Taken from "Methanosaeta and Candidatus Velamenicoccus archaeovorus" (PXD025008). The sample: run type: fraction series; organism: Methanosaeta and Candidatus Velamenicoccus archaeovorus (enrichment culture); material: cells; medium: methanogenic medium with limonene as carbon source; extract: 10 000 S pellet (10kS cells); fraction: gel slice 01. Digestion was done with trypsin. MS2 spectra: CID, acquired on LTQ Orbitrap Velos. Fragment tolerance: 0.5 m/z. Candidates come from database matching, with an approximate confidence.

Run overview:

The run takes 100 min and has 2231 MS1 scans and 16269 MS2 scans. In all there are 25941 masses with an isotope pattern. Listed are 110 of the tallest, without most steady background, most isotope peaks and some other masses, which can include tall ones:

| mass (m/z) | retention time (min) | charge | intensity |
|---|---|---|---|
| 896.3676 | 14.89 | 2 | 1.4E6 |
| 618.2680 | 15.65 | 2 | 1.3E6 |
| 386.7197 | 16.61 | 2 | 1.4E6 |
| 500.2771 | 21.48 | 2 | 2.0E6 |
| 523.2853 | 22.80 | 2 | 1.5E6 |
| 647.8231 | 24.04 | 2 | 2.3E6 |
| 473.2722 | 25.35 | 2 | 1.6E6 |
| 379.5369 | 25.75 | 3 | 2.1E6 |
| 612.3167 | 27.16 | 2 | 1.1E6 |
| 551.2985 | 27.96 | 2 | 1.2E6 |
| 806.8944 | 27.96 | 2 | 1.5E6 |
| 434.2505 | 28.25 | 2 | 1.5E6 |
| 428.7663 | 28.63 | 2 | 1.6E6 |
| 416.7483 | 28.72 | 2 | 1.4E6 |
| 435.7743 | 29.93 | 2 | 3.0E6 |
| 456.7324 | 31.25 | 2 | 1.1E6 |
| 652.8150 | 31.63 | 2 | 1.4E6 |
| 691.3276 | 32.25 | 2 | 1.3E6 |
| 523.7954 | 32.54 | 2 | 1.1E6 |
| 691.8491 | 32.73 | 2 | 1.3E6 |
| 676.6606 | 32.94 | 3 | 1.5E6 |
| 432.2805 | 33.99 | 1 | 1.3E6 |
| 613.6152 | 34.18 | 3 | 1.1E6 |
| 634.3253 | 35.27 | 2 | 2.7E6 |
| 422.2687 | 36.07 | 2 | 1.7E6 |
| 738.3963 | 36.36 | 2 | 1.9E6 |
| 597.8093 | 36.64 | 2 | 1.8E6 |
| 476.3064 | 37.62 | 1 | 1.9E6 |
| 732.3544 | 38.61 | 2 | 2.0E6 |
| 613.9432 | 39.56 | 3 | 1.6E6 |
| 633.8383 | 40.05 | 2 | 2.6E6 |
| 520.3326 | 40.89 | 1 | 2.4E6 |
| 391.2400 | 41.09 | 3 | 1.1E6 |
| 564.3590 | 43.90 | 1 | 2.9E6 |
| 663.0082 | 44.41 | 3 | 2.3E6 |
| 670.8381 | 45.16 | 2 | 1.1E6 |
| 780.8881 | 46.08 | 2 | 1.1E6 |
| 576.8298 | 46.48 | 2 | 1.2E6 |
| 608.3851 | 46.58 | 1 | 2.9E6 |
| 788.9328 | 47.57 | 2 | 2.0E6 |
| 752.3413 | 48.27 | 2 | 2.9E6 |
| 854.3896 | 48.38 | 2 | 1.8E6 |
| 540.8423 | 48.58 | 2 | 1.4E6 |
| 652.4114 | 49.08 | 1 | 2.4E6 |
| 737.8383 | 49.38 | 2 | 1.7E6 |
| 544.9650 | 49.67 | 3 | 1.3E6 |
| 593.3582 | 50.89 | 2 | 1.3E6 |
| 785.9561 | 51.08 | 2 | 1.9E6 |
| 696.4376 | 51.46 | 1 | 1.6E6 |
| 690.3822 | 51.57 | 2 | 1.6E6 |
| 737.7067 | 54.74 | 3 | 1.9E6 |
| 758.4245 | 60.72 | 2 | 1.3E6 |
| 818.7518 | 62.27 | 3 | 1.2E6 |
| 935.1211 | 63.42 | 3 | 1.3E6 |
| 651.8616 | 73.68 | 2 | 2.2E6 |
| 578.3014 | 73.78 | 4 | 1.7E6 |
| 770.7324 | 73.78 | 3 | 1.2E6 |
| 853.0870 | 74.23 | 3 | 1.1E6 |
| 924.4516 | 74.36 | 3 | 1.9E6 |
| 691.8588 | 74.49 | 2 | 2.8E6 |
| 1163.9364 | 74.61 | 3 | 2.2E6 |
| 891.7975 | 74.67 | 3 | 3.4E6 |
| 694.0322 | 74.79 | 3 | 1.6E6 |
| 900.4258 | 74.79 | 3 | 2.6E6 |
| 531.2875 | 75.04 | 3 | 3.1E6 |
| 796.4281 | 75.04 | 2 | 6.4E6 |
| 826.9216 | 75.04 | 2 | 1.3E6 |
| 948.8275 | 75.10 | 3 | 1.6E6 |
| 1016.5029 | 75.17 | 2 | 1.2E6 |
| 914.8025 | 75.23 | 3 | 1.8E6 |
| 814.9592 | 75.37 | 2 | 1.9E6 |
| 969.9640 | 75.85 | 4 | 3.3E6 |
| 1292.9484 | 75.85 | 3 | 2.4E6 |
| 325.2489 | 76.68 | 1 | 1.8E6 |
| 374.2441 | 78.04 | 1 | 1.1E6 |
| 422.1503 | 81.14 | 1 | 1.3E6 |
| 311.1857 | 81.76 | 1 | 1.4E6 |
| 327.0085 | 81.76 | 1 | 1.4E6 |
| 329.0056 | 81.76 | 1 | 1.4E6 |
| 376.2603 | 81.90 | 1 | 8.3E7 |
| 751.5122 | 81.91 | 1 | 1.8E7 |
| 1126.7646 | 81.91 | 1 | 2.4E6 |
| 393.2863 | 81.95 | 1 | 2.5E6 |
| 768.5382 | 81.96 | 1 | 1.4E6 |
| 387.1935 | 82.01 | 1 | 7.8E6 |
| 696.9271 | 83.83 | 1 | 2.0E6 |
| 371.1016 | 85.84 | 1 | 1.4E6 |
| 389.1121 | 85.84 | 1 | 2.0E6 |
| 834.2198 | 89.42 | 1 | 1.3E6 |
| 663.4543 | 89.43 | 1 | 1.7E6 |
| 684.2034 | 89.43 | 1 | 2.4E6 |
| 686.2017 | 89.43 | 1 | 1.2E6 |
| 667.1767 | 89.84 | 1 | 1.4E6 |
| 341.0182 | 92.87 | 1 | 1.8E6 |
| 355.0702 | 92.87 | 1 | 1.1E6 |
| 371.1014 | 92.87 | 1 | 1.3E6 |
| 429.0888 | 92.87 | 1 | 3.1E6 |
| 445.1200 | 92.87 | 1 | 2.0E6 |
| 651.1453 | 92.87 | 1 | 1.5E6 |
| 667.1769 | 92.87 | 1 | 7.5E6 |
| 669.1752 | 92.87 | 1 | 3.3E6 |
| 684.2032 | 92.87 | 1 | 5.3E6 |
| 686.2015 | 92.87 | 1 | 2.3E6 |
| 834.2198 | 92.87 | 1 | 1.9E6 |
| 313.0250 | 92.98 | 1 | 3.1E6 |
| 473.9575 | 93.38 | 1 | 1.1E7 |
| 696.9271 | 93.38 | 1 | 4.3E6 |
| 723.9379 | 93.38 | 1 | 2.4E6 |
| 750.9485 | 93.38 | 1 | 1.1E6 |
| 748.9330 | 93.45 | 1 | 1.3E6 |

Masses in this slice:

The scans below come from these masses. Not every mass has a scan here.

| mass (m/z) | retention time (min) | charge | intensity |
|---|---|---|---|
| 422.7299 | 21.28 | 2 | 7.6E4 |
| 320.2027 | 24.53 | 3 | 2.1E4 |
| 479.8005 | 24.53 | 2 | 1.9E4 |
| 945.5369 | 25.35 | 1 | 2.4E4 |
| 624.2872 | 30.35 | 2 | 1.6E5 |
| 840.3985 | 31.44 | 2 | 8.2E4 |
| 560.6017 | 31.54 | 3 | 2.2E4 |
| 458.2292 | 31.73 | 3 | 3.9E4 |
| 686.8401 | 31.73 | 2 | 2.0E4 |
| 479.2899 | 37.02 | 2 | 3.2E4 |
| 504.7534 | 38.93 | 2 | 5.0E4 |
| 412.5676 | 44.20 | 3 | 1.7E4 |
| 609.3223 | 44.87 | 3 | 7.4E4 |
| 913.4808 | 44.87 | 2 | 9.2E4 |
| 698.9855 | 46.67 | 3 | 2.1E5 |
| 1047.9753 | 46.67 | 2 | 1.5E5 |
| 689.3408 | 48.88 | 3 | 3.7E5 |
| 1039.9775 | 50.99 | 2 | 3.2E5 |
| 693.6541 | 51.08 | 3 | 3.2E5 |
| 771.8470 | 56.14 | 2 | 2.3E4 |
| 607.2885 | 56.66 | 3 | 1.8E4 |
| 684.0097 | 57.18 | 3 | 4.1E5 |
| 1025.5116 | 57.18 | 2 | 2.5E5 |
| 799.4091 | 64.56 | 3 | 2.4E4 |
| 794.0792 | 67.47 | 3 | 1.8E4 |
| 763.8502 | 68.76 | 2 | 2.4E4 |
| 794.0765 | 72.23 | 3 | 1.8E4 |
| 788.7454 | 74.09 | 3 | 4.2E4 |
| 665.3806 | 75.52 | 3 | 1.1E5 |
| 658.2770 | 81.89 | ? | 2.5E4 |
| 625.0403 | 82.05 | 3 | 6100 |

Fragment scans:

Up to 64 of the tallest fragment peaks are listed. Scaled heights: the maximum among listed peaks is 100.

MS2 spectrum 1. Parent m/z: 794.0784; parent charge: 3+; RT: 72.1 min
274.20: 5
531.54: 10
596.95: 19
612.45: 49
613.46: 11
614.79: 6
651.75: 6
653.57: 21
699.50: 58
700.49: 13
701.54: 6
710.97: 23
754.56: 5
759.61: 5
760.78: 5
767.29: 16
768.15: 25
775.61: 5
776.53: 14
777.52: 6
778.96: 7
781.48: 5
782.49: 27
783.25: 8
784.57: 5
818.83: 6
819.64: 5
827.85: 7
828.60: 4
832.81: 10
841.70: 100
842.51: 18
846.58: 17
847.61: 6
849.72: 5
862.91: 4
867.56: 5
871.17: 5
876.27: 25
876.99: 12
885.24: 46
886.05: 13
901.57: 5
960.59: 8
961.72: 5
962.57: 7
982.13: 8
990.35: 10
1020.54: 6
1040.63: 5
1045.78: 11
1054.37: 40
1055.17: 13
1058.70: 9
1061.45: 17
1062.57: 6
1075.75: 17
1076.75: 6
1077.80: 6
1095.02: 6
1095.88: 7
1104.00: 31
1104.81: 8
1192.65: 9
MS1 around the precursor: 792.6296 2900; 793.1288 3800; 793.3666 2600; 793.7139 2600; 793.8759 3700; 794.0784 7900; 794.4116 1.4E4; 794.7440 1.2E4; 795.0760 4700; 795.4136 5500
Assigned peaks: 274.20 y2+; 531.54 b9++; 596.95 b10++; 612.45 y5+; 613.46 y5+ iso1; 653.57 b11++; 699.50 y6+; 700.49 y6+ iso1; 710.97 b12++; 768.15 b13++; 841.70 b14++; 846.58 y7+; 847.61 y7+ iso1; 885.24 b15++; 960.59 y8+; 961.72 y8+ iso1; 962.57 b8+; 990.35 b17++; 1054.37 b18++; 1075.75 y9+; 1076.75 y9+ iso1; 1104.00 b19++; 1192.65 b10+
Top hit: AM(ox)VYRPDIVMLDNFSPLQVR (95%)

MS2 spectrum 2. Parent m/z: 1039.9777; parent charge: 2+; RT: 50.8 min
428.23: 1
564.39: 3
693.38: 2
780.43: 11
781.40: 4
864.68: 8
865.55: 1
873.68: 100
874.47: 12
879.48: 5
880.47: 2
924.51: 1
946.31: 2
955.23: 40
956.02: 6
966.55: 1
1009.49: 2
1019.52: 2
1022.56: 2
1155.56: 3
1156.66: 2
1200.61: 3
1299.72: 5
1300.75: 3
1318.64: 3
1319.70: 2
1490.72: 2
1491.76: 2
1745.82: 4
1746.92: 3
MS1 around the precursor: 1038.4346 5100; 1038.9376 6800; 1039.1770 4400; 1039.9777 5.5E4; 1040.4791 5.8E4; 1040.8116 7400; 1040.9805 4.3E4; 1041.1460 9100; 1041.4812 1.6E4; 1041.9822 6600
Assigned peaks: 564.39 y5+; 693.38 y6+; 780.43 y7+; 781.40 y7+ iso1; 864.68 y16-H2O++; 873.68 y16++; 879.48 y8+; 880.47 y8+ iso1; 924.51 b9+; 955.23 y17++; 1019.52 b10-H2O+; 1155.56 y10+; 1156.66 y10+ iso1; 1200.61 b11+; 1299.72 b12+; 1318.64 y11+; 1319.70 y11+ iso1; 1490.72 y13+; 1491.76 y13+ iso1; 1745.82 y16+; 1746.92 y16+ iso1
Top hit: AVYPGTGDYIYVSEGNMSR (99%)

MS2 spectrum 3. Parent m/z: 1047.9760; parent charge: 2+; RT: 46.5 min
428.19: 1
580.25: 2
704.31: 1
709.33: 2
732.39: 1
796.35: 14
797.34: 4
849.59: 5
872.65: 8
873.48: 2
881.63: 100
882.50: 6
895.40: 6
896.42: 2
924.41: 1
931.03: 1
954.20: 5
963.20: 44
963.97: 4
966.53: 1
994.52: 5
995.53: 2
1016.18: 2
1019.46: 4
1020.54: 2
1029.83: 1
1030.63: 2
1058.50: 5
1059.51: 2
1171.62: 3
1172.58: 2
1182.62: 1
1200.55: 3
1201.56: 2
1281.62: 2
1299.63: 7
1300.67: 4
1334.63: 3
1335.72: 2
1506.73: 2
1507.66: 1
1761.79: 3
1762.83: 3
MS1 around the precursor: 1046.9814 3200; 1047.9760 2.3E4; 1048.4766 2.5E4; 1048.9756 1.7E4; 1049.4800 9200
Compared with scan 2, this peptide measures about 16.00 Da heavier. Recurring here: scan 2's b9+, b11+ and b12+. Moved by the same mass: scan 2's y5+ to 580.25, y6+ to 709.33, y7+ to 796.35, y8+ to 895.40, y10+ to 1171.62.
Assigned peaks: 580.25 y5+; 709.33 y6+; 796.35 y7+; 797.34 y7+ iso1; 872.65 y16-H2O++; 881.63 y16++; 895.40 y8+; 924.41 b9+; 963.20 y17++; 1019.46 b10-H2O+; 1020.54 b10-H2O+ iso1; 1058.50 y9+; 1059.51 y9+ iso1; 1171.62 y10+; 1200.55 b11+; 1201.56 b11+ iso1; 1281.62 b12-H2O+; 1299.63 b12+; 1300.67 b12+ iso1; 1334.63 y11+; 1335.72 y11+ iso1; 1506.73 y13+; 1507.66 y13+ iso1; 1761.79 y16+; 1762.83 y16+ iso1
Top hit: AVYPGTGDYIYVSEGNM(ox)SR (99%)

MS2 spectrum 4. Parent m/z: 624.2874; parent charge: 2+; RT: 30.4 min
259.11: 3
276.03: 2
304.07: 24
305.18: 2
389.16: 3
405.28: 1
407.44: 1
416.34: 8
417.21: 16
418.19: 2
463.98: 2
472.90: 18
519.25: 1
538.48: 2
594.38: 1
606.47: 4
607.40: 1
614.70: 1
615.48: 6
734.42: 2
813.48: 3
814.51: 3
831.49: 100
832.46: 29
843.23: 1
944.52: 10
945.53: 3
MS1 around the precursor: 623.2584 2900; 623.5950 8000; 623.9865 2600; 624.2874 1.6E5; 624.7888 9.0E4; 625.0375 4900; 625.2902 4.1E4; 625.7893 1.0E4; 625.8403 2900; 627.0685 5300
Assigned peaks: 304.07 b3+ or y2+; 389.16 a4+; 405.28 y3+; 416.34 y7++; 417.21 b4+; 418.19 b4+ iso1; 472.90 y8++; 519.25 y4+; 615.48 parent-H2O++; 813.48 y7-H2O+; 831.49 y7+; 832.46 y7+ iso1; 944.52 y8+ or b9+
Top hit: DGMLPNTNTER (98%)

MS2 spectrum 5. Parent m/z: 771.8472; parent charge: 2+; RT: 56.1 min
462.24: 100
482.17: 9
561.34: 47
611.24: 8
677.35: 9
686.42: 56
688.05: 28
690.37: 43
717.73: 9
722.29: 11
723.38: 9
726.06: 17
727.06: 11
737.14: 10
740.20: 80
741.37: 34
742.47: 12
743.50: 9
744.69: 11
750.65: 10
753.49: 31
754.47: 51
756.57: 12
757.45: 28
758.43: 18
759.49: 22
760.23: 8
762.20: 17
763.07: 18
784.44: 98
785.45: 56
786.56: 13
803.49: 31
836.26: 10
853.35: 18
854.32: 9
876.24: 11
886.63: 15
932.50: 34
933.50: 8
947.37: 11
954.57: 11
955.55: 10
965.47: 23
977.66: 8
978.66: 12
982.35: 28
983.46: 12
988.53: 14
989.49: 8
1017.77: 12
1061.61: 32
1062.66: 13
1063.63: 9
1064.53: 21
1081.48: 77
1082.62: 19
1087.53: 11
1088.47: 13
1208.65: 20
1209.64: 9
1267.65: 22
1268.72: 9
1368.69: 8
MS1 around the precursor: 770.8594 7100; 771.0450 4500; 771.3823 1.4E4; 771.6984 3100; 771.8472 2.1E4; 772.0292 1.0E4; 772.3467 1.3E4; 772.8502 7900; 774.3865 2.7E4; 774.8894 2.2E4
Assigned peaks: 462.24 y3+; 482.17 b4+; 561.34 y4+; 611.24 b5+; 686.42 y10++; 690.37 y5+; 722.29 b6-H2O+; 740.20 b6+; 741.37 b6+ iso1; 763.07 parent-H2O++; 803.49 y6+; 836.26 b7-NH3+; 853.35 b7+; 854.32 b7+ iso1; 932.50 y7+; 933.50 y7+ iso1; 965.47 b8-NH3+; 982.35 b8+; 983.46 b8+ iso1; 1061.61 y8+; 1062.66 y8+ iso1; 1064.53 b9-NH3+; 1081.48 b9+; 1082.62 b9+ iso1; 1208.65 y9+; 1209.64 y9+ iso1; 1267.65 b10+; 1268.72 b10+ iso1; 1368.69 b11+
Top hit: GNYM(ox)EELEVWTR (99%)

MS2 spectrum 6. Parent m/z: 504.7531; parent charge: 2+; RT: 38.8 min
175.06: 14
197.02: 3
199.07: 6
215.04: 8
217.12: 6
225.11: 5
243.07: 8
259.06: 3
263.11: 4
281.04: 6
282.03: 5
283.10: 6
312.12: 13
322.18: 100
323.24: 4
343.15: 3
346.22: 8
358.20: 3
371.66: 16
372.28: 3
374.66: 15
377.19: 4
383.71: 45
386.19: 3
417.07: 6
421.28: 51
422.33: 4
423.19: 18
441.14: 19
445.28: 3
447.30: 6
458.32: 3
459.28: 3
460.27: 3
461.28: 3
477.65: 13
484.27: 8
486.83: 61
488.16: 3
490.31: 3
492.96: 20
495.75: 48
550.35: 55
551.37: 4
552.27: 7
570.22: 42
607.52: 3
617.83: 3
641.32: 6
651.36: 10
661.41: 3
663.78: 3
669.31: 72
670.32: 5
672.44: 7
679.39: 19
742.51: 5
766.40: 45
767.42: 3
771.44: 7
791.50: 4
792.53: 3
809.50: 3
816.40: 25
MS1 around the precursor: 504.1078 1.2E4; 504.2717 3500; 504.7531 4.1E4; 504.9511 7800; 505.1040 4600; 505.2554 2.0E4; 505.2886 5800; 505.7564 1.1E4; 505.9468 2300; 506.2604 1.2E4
Assigned peaks: 175.06 y1+; 225.11 b2-H2O+; 243.07 b2+; 312.12 b3-H2O+; 322.18 y2+; 374.66 y6-H2O++; 383.71 y6++; 421.28 y3+; 422.33 y3+ iso1; 441.14 b4-H2O+; 459.28 b4+; 495.75 parent-H2O++; 550.35 y4+; 551.37 y4+ iso1; 570.22 b5-H2O+; 661.41 y5-H2O+; 669.31 b6-H2O+; 670.32 b6-H2O+ iso1; 679.39 y5+; 766.40 y6+; 767.42 y6+ iso1; 816.40 b7-H2O+
Top hit: ELSEEVFR (98%)

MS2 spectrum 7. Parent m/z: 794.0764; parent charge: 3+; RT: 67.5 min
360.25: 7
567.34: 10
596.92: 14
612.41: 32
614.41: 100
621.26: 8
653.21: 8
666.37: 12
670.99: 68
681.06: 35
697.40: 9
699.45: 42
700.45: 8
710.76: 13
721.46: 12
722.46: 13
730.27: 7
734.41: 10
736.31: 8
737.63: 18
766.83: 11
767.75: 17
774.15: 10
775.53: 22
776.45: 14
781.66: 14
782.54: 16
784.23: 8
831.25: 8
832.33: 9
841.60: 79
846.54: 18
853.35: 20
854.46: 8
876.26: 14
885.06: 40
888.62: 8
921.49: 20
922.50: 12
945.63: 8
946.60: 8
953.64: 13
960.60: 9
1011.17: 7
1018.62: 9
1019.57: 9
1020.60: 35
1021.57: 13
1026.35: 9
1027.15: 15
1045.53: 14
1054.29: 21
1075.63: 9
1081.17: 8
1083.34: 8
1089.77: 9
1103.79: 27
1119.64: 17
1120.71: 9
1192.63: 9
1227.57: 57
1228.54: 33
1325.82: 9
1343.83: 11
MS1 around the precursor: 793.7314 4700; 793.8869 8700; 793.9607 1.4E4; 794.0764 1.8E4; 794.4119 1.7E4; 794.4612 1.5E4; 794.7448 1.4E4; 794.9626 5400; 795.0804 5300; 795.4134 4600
The same precursor as scan 1, but 5 min earlier. A modification may sit on another residue here, which would move the fragments between the two sites. Shared peaks include scan 1's b15++, b18++, b19++, y5+, y6+, y7+, y8+ and y9+.
Assigned peaks: 596.92 b10++; 612.41 y5+; 621.26 b5+; 653.21 b11++; 699.45 y6+; 700.45 y6+ iso1; 710.76 b12++; 767.75 b13++; 832.33 y14++ or b14-H2O++; 841.60 b14++; 846.54 y7+; 885.06 b15++; 960.60 y8+; 1045.53 b9+; 1054.29 b18++; 1075.63 y9+; 1089.77 y18++; 1103.79 b19++; 1192.63 b10+
Top hit: AMVYRPDIVM(ox)LDNFSPLQVR (98%)

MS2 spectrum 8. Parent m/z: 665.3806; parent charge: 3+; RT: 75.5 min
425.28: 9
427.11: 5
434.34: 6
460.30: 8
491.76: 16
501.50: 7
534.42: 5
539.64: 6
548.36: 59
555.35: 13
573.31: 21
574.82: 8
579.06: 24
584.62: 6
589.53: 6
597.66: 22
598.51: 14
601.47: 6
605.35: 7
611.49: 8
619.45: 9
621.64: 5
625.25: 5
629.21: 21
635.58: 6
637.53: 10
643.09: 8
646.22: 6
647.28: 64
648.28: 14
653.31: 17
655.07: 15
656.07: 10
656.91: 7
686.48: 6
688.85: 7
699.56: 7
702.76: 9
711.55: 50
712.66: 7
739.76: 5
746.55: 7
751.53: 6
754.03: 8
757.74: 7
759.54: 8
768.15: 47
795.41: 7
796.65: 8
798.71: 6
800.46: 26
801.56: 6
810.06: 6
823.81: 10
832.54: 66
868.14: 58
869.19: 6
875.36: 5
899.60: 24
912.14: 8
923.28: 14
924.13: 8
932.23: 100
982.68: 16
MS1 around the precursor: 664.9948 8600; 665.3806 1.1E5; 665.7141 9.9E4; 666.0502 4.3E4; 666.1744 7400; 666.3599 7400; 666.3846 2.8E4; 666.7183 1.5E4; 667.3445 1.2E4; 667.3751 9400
Assigned peaks: 425.28 b9-H2O++; 434.34 b9++; 460.30 y4+; 491.76 b10++; 548.36 b11++; 573.31 y5+; 597.66 b12++; 655.07 b13++; 686.48 y6+; 711.55 b14++; 768.15 b15++; 800.46 y7+; 801.56 y7+ iso1; 832.54 b16++; 868.14 b17++; 899.60 y8+; 932.23 b18++; 982.68 b10+
Top hit: ALARPASTVDIVNLIEAQL (99%)

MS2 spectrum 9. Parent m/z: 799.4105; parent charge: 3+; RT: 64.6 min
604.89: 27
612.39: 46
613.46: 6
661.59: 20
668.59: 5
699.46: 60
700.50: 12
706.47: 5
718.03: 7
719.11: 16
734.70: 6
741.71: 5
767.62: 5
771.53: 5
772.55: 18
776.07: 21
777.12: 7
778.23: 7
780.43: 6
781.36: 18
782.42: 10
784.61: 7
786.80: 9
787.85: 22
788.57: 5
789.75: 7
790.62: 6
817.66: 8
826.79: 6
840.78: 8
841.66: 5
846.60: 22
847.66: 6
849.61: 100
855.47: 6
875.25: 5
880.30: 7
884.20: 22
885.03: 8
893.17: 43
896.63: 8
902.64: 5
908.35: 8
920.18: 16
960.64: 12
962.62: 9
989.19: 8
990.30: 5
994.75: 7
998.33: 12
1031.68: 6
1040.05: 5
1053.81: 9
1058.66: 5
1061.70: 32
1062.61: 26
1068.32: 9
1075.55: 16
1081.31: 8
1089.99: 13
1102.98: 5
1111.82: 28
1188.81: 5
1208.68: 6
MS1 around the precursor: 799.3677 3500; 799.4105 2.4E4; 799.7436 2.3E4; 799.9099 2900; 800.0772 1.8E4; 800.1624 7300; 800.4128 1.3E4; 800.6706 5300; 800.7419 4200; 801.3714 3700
Relative to scan 1, this peptide measures about 16.00 Da heavier. Shared peaks include scan 1's b8+, y5+, y6+, y7+, y8+ and y9+. Shifted by that mass, divided by the ion's charge: scan 1's b10+ to 1208.68, b10++ to 604.89, b11++ to 661.59, b12++ to 719.11, b15++ to 893.17.
Assigned peaks: 604.89 b10++; 612.39 y5+; 613.46 y5+ iso1; 661.59 b11++; 668.59 y11++; 699.46 y6+; 700.50 y6+ iso1; 718.03 y12++; 719.11 b12++; 776.07 b13++ or y19+++; 846.60 y7+; 847.66 y7+ iso1; 849.61 b14++ or b7+; 884.20 b15-H2O++; 893.17 b15++; 960.64 y8+; 962.62 b8+; 998.33 b17++; 1058.66 y9-NH3+; 1061.70 b9+; 1062.61 b9+ iso1; 1075.55 y9+; 1089.99 y18++; 1111.82 b19++; 1188.81 y10+; 1208.68 b10+
Top hit: AM(ox)VYRPDIVM(ox)LDNFSPLQVR (99%)

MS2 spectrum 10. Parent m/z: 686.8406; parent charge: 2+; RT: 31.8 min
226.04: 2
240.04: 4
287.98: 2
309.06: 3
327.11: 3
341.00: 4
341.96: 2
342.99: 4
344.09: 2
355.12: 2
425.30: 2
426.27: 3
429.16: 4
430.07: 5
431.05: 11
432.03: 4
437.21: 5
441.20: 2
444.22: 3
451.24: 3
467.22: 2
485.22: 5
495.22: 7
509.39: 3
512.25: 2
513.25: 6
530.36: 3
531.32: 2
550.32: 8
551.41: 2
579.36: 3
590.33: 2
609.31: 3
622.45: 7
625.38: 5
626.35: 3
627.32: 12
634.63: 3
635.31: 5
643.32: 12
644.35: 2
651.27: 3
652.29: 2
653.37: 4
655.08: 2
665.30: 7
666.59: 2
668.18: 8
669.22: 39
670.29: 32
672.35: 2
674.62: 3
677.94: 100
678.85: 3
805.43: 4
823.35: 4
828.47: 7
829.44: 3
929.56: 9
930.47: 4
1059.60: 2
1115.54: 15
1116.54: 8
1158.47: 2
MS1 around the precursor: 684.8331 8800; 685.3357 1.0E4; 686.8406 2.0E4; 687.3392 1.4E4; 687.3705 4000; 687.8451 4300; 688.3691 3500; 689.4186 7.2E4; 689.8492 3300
Assigned peaks: 240.04 b2-H2O+; 426.27 b4-H2O+; 437.21 y3+; 444.22 b4+; 550.32 y4+; 551.41 y4+ iso1; 665.30 y5+; 677.94 parent-H2O++; 805.43 b7-H2O+; 823.35 b7+; 828.47 y6+; 829.44 y6+ iso1; 929.56 y7+; 930.47 y7+ iso1; 1115.54 y9+; 1116.54 y9+ iso1
Top hit: EKGETYDIYVR (99%)

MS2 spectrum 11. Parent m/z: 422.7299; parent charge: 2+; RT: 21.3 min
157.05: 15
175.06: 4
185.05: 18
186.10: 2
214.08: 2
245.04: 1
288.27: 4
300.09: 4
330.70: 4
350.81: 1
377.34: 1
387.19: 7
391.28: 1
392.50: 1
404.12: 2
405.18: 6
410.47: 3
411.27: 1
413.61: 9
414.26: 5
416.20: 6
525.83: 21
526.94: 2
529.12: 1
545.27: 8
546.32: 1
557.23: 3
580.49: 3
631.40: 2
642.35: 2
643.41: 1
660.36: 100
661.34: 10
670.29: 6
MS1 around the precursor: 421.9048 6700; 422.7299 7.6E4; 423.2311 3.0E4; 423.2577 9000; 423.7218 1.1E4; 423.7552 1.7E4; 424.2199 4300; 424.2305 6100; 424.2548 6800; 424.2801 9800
Assigned peaks: 157.05 a2+ or y1-H2O+; 175.06 y1+; 185.05 b2+; 288.27 y2+; 300.09 b3+; 330.70 y5++; 387.19 y6++; 413.61 parent-H2O++; 416.20 y3+; 545.27 y4+; 546.32 y4+ iso1; 557.23 b5+; 660.36 y5+; 661.34 y5+ iso1; 670.29 b6+
Top hit: ALDEQIR (98%)

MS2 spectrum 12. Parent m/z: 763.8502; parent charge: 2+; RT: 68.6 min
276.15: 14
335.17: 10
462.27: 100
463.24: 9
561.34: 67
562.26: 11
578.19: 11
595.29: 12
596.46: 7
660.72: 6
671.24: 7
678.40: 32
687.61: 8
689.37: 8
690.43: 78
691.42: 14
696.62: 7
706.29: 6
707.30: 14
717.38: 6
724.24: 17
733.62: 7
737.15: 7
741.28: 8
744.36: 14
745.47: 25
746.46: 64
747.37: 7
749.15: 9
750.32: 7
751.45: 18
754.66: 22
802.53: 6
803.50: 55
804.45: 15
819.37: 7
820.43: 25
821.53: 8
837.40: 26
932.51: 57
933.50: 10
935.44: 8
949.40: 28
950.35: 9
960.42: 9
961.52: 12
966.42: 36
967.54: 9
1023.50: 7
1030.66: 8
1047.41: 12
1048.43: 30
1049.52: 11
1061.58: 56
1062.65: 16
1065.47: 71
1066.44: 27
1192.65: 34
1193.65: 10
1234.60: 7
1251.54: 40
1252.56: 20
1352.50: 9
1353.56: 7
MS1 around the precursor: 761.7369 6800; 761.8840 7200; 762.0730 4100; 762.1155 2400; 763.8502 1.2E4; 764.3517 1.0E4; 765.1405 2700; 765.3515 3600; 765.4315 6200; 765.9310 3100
Compared with scan 5, the neutral mass is about 15.99 Da lighter. The peaks in common include scan 5's y3+, y4+, y5+, y6+, y7+ and y8+. Moved by the same mass: scan 5's b5+ to 595.29, b6+ to 724.24, b7+ to 837.40, b8+ to 966.42, b9+ to 1065.47.
Assigned peaks: 276.15 y2+; 335.17 b3+; 462.27 y3+; 463.24 y3+ iso1; 561.34 y4+; 562.26 y4+ iso1; 578.19 b5-NH3+; 595.29 b5+; 678.40 y10++; 690.43 y5+; 691.42 y5+ iso1; 706.29 b6-H2O+; 707.30 b6-NH3+; 724.24 b6+; 803.50 y6+; 804.45 y6+ iso1; 819.37 b7-H2O+; 820.43 b7-NH3+; 821.53 b7-NH3+ iso1; 837.40 b7+; 932.51 y7+; 933.50 y7+ iso1; 949.40 b8-NH3+; 950.35 b8-NH3+ iso1; 966.42 b8+; 967.54 b8+ iso1; 1047.41 b9-H2O+; 1048.43 b9-NH3+; 1049.52 b9-NH3+ iso1; 1061.58 y8+; 1062.65 y8+ iso1; 1065.47 b9+; 1066.44 b9+ iso1; 1192.65 y9+; 1193.65 y9+ iso1; 1234.60 b10-NH3+; 1251.54 b10+; 1252.56 b10+ iso1; 1352.50 b11+; 1353.56 b11+ iso1
Top hit: GNYMEELEVWTR (99%)

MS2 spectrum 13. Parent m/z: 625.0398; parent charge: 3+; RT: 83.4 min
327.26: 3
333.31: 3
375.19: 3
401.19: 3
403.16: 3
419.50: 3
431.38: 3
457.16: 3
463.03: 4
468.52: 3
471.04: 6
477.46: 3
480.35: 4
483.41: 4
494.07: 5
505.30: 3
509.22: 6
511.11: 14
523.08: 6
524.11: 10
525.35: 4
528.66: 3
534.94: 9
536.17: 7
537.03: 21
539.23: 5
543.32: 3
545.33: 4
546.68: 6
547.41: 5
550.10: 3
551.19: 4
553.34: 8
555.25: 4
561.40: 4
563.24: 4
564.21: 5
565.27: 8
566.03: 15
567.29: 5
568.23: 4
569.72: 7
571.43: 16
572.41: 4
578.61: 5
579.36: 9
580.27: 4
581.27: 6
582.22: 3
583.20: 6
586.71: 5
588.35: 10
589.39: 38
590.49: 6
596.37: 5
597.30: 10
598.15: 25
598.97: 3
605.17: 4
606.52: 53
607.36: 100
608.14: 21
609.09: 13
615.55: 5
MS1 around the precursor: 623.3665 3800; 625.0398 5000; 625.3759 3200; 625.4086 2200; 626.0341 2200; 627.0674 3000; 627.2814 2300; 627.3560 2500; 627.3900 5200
Assigned peaks: nothing assigned
Top hit: not identified

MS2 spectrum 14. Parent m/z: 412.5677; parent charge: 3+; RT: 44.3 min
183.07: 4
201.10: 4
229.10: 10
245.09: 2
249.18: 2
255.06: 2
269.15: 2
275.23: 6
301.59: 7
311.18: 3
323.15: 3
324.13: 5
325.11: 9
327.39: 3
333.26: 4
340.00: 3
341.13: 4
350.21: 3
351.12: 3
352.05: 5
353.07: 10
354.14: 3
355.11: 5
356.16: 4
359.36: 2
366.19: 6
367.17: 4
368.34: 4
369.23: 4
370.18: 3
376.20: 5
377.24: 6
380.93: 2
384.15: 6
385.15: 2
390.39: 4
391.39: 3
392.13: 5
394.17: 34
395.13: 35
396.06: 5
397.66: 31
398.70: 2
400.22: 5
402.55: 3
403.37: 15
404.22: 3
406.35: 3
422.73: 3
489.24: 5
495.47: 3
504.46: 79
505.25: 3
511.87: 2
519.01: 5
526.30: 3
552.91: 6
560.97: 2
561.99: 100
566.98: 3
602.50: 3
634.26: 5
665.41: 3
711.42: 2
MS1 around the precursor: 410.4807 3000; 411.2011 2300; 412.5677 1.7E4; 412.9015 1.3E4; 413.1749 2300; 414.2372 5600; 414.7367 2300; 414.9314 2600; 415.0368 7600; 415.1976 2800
Assigned peaks: 201.10 a2+; 229.10 b2+; 275.23 y2+; 392.13 b3+; 489.24 y4+; 504.46 y8++; 561.99 y9++; 634.26 b5+
Top hit: IDYIEIVDKK (99%)

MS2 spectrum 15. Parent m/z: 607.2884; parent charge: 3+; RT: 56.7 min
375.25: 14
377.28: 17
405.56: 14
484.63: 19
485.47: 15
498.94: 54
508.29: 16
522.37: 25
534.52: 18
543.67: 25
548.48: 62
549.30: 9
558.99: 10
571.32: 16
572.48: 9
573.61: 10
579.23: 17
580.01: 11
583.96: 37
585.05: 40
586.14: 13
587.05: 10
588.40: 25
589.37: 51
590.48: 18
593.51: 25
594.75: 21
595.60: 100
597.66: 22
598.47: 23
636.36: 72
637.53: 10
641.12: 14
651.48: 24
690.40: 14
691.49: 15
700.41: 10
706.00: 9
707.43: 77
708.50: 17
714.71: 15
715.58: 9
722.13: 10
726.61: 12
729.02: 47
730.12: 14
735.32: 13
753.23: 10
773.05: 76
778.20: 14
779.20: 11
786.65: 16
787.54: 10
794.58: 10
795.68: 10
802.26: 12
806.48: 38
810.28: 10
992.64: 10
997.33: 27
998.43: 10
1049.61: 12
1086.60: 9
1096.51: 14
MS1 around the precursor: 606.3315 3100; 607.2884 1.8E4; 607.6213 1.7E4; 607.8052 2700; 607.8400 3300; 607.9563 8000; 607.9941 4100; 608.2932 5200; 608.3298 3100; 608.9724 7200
Assigned peaks: 375.25 y3+; 498.94 b9-H2O++; 522.37 y4+; 548.48 b10-H2O++; 583.96 b11-H2O++; 636.36 y5+; 637.53 y5+ iso1; 651.48 y11++; 690.40 y6-NH3+; 707.43 y6+; 708.50 y6+ iso1; 773.05 y14++; 806.48 y7+; 992.64 y8+; 1049.61 y9+
Top hit: QFGGEDHGWVANFSIR (99%)

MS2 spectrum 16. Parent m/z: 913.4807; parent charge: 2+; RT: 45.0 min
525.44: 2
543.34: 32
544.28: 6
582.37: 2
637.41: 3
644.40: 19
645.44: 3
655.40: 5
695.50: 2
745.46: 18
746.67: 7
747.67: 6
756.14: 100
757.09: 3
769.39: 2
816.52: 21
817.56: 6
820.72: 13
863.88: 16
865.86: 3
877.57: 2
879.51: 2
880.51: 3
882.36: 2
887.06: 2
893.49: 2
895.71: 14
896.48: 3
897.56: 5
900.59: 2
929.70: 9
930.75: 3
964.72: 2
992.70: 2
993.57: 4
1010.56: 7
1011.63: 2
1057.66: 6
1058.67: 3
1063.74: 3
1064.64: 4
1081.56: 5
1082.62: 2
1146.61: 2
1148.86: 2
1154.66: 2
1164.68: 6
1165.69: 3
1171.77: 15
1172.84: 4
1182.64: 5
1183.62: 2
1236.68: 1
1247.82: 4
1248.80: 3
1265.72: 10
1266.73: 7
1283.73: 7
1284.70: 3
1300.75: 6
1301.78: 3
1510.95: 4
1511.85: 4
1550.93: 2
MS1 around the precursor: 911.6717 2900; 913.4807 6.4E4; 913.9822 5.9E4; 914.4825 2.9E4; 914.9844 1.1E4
Assigned peaks: 543.34 y5+; 544.28 y5+ iso1; 637.41 b6-H2O+; 644.40 y6+; 645.44 y6+ iso1; 655.40 b6+; 745.46 y7+; 756.14 y14++; 816.52 y8+; 817.56 y8+ iso1; 820.72 y15++; 863.88 y16++; 879.51 b8-H2O+; 880.51 b8-NH3+; 897.56 b8+; 929.70 y9+; 930.75 y9+ iso1; 992.70 b9-H2O+; 993.57 b9-NH3+; 1010.56 b9+; 1011.63 b9+ iso1; 1057.66 y10+; 1058.67 y10+ iso1; 1063.74 b10-H2O+; 1064.64 b10-NH3+; 1081.56 b10+; 1082.62 b10+ iso1; 1164.68 b11-H2O+; 1171.77 y11+; 1172.84 y11+ iso1; 1182.64 b11+; 1183.62 b11+ iso1; 1265.72 b12-H2O+; 1300.75 y12+; 1301.78 y12+ iso1; 1510.95 y14+; 1511.85 y14+ iso1; 1550.93 b15+
Top hit: VSEPLENQLATTPGIEK (99%)

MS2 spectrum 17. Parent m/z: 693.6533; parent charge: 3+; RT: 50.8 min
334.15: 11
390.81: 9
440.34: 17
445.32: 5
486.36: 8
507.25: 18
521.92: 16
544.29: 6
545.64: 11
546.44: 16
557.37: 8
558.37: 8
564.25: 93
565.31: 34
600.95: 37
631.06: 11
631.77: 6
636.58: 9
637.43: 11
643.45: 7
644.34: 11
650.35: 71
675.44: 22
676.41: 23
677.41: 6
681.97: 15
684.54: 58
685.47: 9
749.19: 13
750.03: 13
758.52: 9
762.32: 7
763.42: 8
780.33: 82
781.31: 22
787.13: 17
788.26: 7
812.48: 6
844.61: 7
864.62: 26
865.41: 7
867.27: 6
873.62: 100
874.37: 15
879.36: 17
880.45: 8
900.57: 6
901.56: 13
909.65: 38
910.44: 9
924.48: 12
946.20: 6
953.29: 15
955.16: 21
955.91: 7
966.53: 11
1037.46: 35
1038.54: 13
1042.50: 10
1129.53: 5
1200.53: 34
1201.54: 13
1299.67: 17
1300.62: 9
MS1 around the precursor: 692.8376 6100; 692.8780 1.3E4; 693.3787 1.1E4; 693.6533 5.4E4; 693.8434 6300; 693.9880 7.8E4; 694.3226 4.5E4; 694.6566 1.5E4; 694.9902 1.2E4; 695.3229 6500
The same neutral mass as scan 2, at another charge and at about the same time. Recurring here: that scan's b9+, b11+, b12+, y5+, y7+, y8+, y16++ and y17++.
Assigned peaks: 334.15 b3+; 390.81 y7++; 440.34 y8++; 507.25 y4+; 521.92 y9++; 564.25 y5+; 565.31 y5+ iso1; 600.95 b11++; 650.35 b12++; 758.52 b14++; 762.32 y7-H2O+; 780.33 y7+; 781.31 y7+ iso1; 787.13 b15++; 864.62 y16-H2O++; 873.62 y16++; 879.36 y8+; 880.45 y8+ iso1; 900.57 b17-H2O++; 909.65 b17++; 924.48 b9+; 953.29 b18++; 955.16 y17++; 1037.46 b10+; 1038.54 b10+ iso1; 1042.50 y9+; 1200.53 b11+; 1201.54 b11+ iso1; 1299.67 b12+; 1300.62 b12+ iso1
Top hit: AVYPGTGDYIYVSEGNMSR (90%)

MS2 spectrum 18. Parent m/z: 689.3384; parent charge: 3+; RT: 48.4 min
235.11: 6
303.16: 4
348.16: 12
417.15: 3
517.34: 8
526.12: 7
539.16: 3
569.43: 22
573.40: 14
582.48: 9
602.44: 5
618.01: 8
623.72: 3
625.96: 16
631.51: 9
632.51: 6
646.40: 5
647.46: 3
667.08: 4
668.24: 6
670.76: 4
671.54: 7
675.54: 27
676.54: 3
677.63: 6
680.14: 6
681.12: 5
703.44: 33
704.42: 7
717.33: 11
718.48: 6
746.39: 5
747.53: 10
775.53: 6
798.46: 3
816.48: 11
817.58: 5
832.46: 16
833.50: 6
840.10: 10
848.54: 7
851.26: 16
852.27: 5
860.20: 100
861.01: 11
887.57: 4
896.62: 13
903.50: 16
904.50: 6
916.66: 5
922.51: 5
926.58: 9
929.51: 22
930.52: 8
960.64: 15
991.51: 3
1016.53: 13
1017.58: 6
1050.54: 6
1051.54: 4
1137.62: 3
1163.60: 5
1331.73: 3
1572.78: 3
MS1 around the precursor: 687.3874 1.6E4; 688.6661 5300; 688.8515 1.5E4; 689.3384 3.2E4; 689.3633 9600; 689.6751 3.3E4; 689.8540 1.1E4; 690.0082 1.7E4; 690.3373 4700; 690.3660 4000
Assigned peaks: 235.11 b2+; 348.16 b3+; 517.34 y4+; 569.43 y10++; 573.40 b5+ or b11-H2O++; 582.48 b11++; 618.01 b12++; 625.96 y11++; 646.40 y5+; 675.54 y12++; 703.44 y6+; 704.42 y6+ iso1; 717.33 b7+; 718.48 b7+ iso1; 747.53 y14++; 775.53 b15++; 798.46 b8-H2O+; 816.48 b8+; 817.58 b8+ iso1; 832.46 y7+; 833.50 y7+ iso1; 840.10 b16++; 851.26 y16-H2O++ or y16-NH3++; 860.20 y16++; 887.57 b17-H2O++; 896.62 b17++; 903.50 y8+; 904.50 y8+ iso1; 916.66 y17++; 929.51 b9+; 930.52 b9+ iso1; 960.64 b18++; 1016.53 b10+; 1017.58 b10+ iso1; 1050.54 y9+; 1051.54 y9+ iso1; 1137.62 y10+; 1163.60 b11+; 1331.73 y12-H2O+
Top hit: YAIPQGSVISM(ox)AEGEEIQK (99%)

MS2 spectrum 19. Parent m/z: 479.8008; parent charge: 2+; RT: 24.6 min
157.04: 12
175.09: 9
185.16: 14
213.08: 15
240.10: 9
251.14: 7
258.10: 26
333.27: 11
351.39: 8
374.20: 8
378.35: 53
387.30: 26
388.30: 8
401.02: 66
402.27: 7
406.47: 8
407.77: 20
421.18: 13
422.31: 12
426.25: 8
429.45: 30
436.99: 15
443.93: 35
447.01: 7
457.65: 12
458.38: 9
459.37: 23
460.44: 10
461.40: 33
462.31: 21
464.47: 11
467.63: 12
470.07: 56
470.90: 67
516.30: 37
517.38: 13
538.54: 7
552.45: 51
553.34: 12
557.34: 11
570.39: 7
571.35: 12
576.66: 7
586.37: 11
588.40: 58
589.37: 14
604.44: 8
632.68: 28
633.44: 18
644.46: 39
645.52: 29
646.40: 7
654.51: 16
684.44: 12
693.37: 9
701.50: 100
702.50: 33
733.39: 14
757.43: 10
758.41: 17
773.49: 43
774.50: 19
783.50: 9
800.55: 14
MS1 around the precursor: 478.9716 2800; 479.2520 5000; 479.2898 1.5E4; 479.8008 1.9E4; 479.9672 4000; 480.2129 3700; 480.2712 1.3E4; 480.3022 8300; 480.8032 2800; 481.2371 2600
Assigned peaks: 240.10 b3-H2O+; 258.10 b3+; 351.39 y6++; 401.02 y7++; 429.45 y8++; 459.37 y4+; 460.44 y4+ iso1; 470.90 parent-H2O++; 570.39 y5-H2O+; 571.35 b6+; 588.40 y5+; 589.37 y5+ iso1; 684.44 b7+; 701.50 y6+; 702.50 y6+ iso1; 783.50 y7-NH3+; 800.55 y7+
Top hit: TGVIEALKK (99%)

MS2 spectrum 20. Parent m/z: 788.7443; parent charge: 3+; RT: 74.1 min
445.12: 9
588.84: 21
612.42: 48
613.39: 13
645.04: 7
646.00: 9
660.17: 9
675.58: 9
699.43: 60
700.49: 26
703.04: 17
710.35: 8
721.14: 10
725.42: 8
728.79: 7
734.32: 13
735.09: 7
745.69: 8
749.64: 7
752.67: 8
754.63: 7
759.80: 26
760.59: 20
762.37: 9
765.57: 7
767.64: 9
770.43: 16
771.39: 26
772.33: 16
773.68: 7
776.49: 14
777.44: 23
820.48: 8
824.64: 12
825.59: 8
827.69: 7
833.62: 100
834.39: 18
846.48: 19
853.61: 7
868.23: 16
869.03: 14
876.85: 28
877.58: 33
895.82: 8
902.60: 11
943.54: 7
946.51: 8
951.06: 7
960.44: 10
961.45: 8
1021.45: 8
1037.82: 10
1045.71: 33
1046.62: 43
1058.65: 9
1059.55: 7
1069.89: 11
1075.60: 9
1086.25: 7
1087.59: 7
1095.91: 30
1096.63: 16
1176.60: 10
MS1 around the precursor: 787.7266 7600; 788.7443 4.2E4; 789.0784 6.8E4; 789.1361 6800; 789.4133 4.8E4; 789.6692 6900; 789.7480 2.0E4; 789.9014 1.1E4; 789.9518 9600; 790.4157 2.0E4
Compared with scan 7, this peptide measures about 16.00 Da lighter. Shared peaks include that scan's y5+, y6+, y7+, y8+ and y9+. Shifted by that mass, divided by the ion's charge: scan 7's b10+ to 1176.60, b10++ to 588.84, b12++ to 703.04, b14++ to 833.62, b19++ to 1095.91.
Assigned peaks: 588.84 b10++; 612.42 y5+; 613.39 y5+ iso1; 699.43 y6+; 700.49 y6+ iso1; 703.04 b12++; 833.62 b14++; 846.48 y7+; 943.54 y8-NH3+; 946.51 b8+; 960.44 y8+; 1045.71 b9+ or b18++; 1075.60 y9+; 1095.91 b19++; 1176.60 b10+
Top hit: AMVYRPDIVMLDNFSPLQVR (99%)

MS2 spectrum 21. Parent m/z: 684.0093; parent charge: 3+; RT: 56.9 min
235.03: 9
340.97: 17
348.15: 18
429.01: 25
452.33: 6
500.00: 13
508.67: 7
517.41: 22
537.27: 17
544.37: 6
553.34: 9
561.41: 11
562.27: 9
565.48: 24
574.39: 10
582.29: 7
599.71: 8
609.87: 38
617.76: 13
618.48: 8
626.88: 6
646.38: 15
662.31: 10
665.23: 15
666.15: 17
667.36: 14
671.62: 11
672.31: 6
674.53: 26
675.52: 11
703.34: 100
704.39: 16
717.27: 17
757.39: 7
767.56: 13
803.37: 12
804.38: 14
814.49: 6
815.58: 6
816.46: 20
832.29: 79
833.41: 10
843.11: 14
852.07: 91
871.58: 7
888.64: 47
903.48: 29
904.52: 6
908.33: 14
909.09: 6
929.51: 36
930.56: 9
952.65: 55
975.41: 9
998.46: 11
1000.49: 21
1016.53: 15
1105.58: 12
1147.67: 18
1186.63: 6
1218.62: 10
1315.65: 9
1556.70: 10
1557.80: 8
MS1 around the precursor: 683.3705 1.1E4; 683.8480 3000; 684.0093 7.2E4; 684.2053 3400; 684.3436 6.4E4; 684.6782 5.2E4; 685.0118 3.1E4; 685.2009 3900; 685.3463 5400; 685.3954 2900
Compared with scan 18, this peptide measures about 15.99 Da lighter. The peaks in common include scan 18's b7+, b8+, b9+, b10+, y4+, y5+, y6+ and y8+. Shifted by that mass, divided by the ion's charge: that scan's b11+ to 1147.67, b11++ to 574.39, b12++ to 609.87, b15++ to 767.56, b17++ to 888.64.
Assigned peaks: 235.03 b2+; 348.15 b3+; 452.33 y8++; 500.00 b10-H2O++; 517.41 y4+; 561.41 y10++; 565.48 b11-H2O++; 574.39 b11++; 609.87 b12++; 617.76 y11++; 646.38 y5+; 674.53 b13++; 703.34 y6+; 704.39 y6+ iso1; 717.27 b7+; 767.56 b15++; 803.37 y15++; 814.49 y7-H2O+; 816.46 b8+; 832.29 y7+ or b16++; 843.11 y16-H2O++; 852.07 y16++; 888.64 b17++; 903.48 y8+; 904.52 y8+ iso1; 908.33 y17++; 929.51 b9+; 930.56 b9+ iso1; 952.65 b18++; 1016.53 b10+; 1147.67 b11+; 1218.62 b12+; 1315.65 y12-H2O+
Top hit: YAIPQGSVISMAEGEEIQK (99%)

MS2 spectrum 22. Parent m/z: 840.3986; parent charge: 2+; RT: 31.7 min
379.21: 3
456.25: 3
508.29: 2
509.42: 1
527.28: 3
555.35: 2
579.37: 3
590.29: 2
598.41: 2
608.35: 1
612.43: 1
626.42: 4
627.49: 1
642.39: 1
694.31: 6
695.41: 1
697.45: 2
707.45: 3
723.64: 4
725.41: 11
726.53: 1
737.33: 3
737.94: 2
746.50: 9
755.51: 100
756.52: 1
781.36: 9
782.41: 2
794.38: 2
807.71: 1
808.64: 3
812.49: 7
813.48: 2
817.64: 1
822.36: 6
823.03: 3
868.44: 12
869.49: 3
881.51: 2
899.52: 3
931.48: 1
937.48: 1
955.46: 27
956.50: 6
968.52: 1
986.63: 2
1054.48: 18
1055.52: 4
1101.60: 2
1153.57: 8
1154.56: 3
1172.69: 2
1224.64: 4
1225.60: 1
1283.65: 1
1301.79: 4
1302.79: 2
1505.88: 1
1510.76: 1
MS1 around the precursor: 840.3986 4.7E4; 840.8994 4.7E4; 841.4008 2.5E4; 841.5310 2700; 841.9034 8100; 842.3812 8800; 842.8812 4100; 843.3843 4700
Assigned peaks: 379.21 y3+; 456.25 b5+; 508.29 y4+; 527.28 b6+; 579.37 y5+; 626.42 b7+; 627.49 b7+ iso1; 694.31 y6+; 695.41 y6+ iso1; 697.45 a8+; 707.45 b8-H2O+; 725.41 b8+; 726.53 b8+ iso1; 746.50 y15-H2O++; 755.51 y15++; 781.36 y7+; 782.41 y7+ iso1; 812.49 b9+; 813.48 b9+ iso1; 868.44 y8+; 869.49 y8+ iso1; 881.51 b10-H2O+; 899.52 b10+; 955.46 y9+; 956.50 y9+ iso1; 986.63 b11+; 1054.48 y10+; 1055.52 y10+ iso1; 1101.60 b12+; 1153.57 y11+; 1172.69 b13+; 1224.64 y12+; 1225.60 y12+ iso1; 1301.79 b14+; 1302.79 b14+ iso1
Top hit: GIPSTAVVSSSDAEGM(ox)R (99%)

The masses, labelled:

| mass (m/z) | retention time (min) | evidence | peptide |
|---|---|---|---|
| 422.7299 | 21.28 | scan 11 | ALDEQIR |
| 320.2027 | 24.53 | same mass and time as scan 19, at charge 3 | TGVIEALKK |
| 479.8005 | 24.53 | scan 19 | TGVIEALKK |
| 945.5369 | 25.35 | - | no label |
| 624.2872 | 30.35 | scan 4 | DGMLPNTNTER |
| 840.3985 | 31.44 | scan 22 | GIPSTAVVSSSDAEGM(ox)R |
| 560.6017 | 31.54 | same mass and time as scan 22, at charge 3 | GIPSTAVVSSSDAEGM(ox)R |
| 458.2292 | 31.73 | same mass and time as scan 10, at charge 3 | EKGETYDIYVR |
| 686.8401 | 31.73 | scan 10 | EKGETYDIYVR |
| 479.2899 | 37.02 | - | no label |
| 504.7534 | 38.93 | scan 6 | ELSEEVFR |
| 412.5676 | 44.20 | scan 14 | IDYIEIVDKK |
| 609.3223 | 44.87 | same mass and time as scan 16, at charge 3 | VSEPLENQLATTPGIEK |
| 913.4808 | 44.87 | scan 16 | VSEPLENQLATTPGIEK |
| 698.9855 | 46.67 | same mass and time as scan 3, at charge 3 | AVYPGTGDYIYVSEGNM(ox)SR |
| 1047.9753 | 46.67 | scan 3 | AVYPGTGDYIYVSEGNM(ox)SR |
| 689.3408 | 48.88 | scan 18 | YAIPQGSVISM(ox)AEGEEIQK |
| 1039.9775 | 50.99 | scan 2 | AVYPGTGDYIYVSEGNMSR |
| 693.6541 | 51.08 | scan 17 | AVYPGTGDYIYVSEGNMSR |
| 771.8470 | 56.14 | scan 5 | GNYM(ox)EELEVWTR |
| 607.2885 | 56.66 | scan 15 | QFGGEDHGWVANFSIR |
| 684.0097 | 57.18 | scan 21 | YAIPQGSVISMAEGEEIQK |
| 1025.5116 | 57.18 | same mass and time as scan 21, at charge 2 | YAIPQGSVISMAEGEEIQK |
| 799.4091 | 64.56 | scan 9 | AM(ox)VYRPDIVM(ox)LDNFSPLQVR |
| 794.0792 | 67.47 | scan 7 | AMVYRPDIVM(ox)LDNFSPLQVR |
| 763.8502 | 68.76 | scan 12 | GNYMEELEVWTR |
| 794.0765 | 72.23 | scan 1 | AM(ox)VYRPDIVMLDNFSPLQVR |
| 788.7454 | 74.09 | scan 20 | AMVYRPDIVMLDNFSPLQVR |
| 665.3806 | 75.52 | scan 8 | ALARPASTVDIVNLIEAQL |
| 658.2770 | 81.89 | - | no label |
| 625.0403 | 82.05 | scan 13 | no label |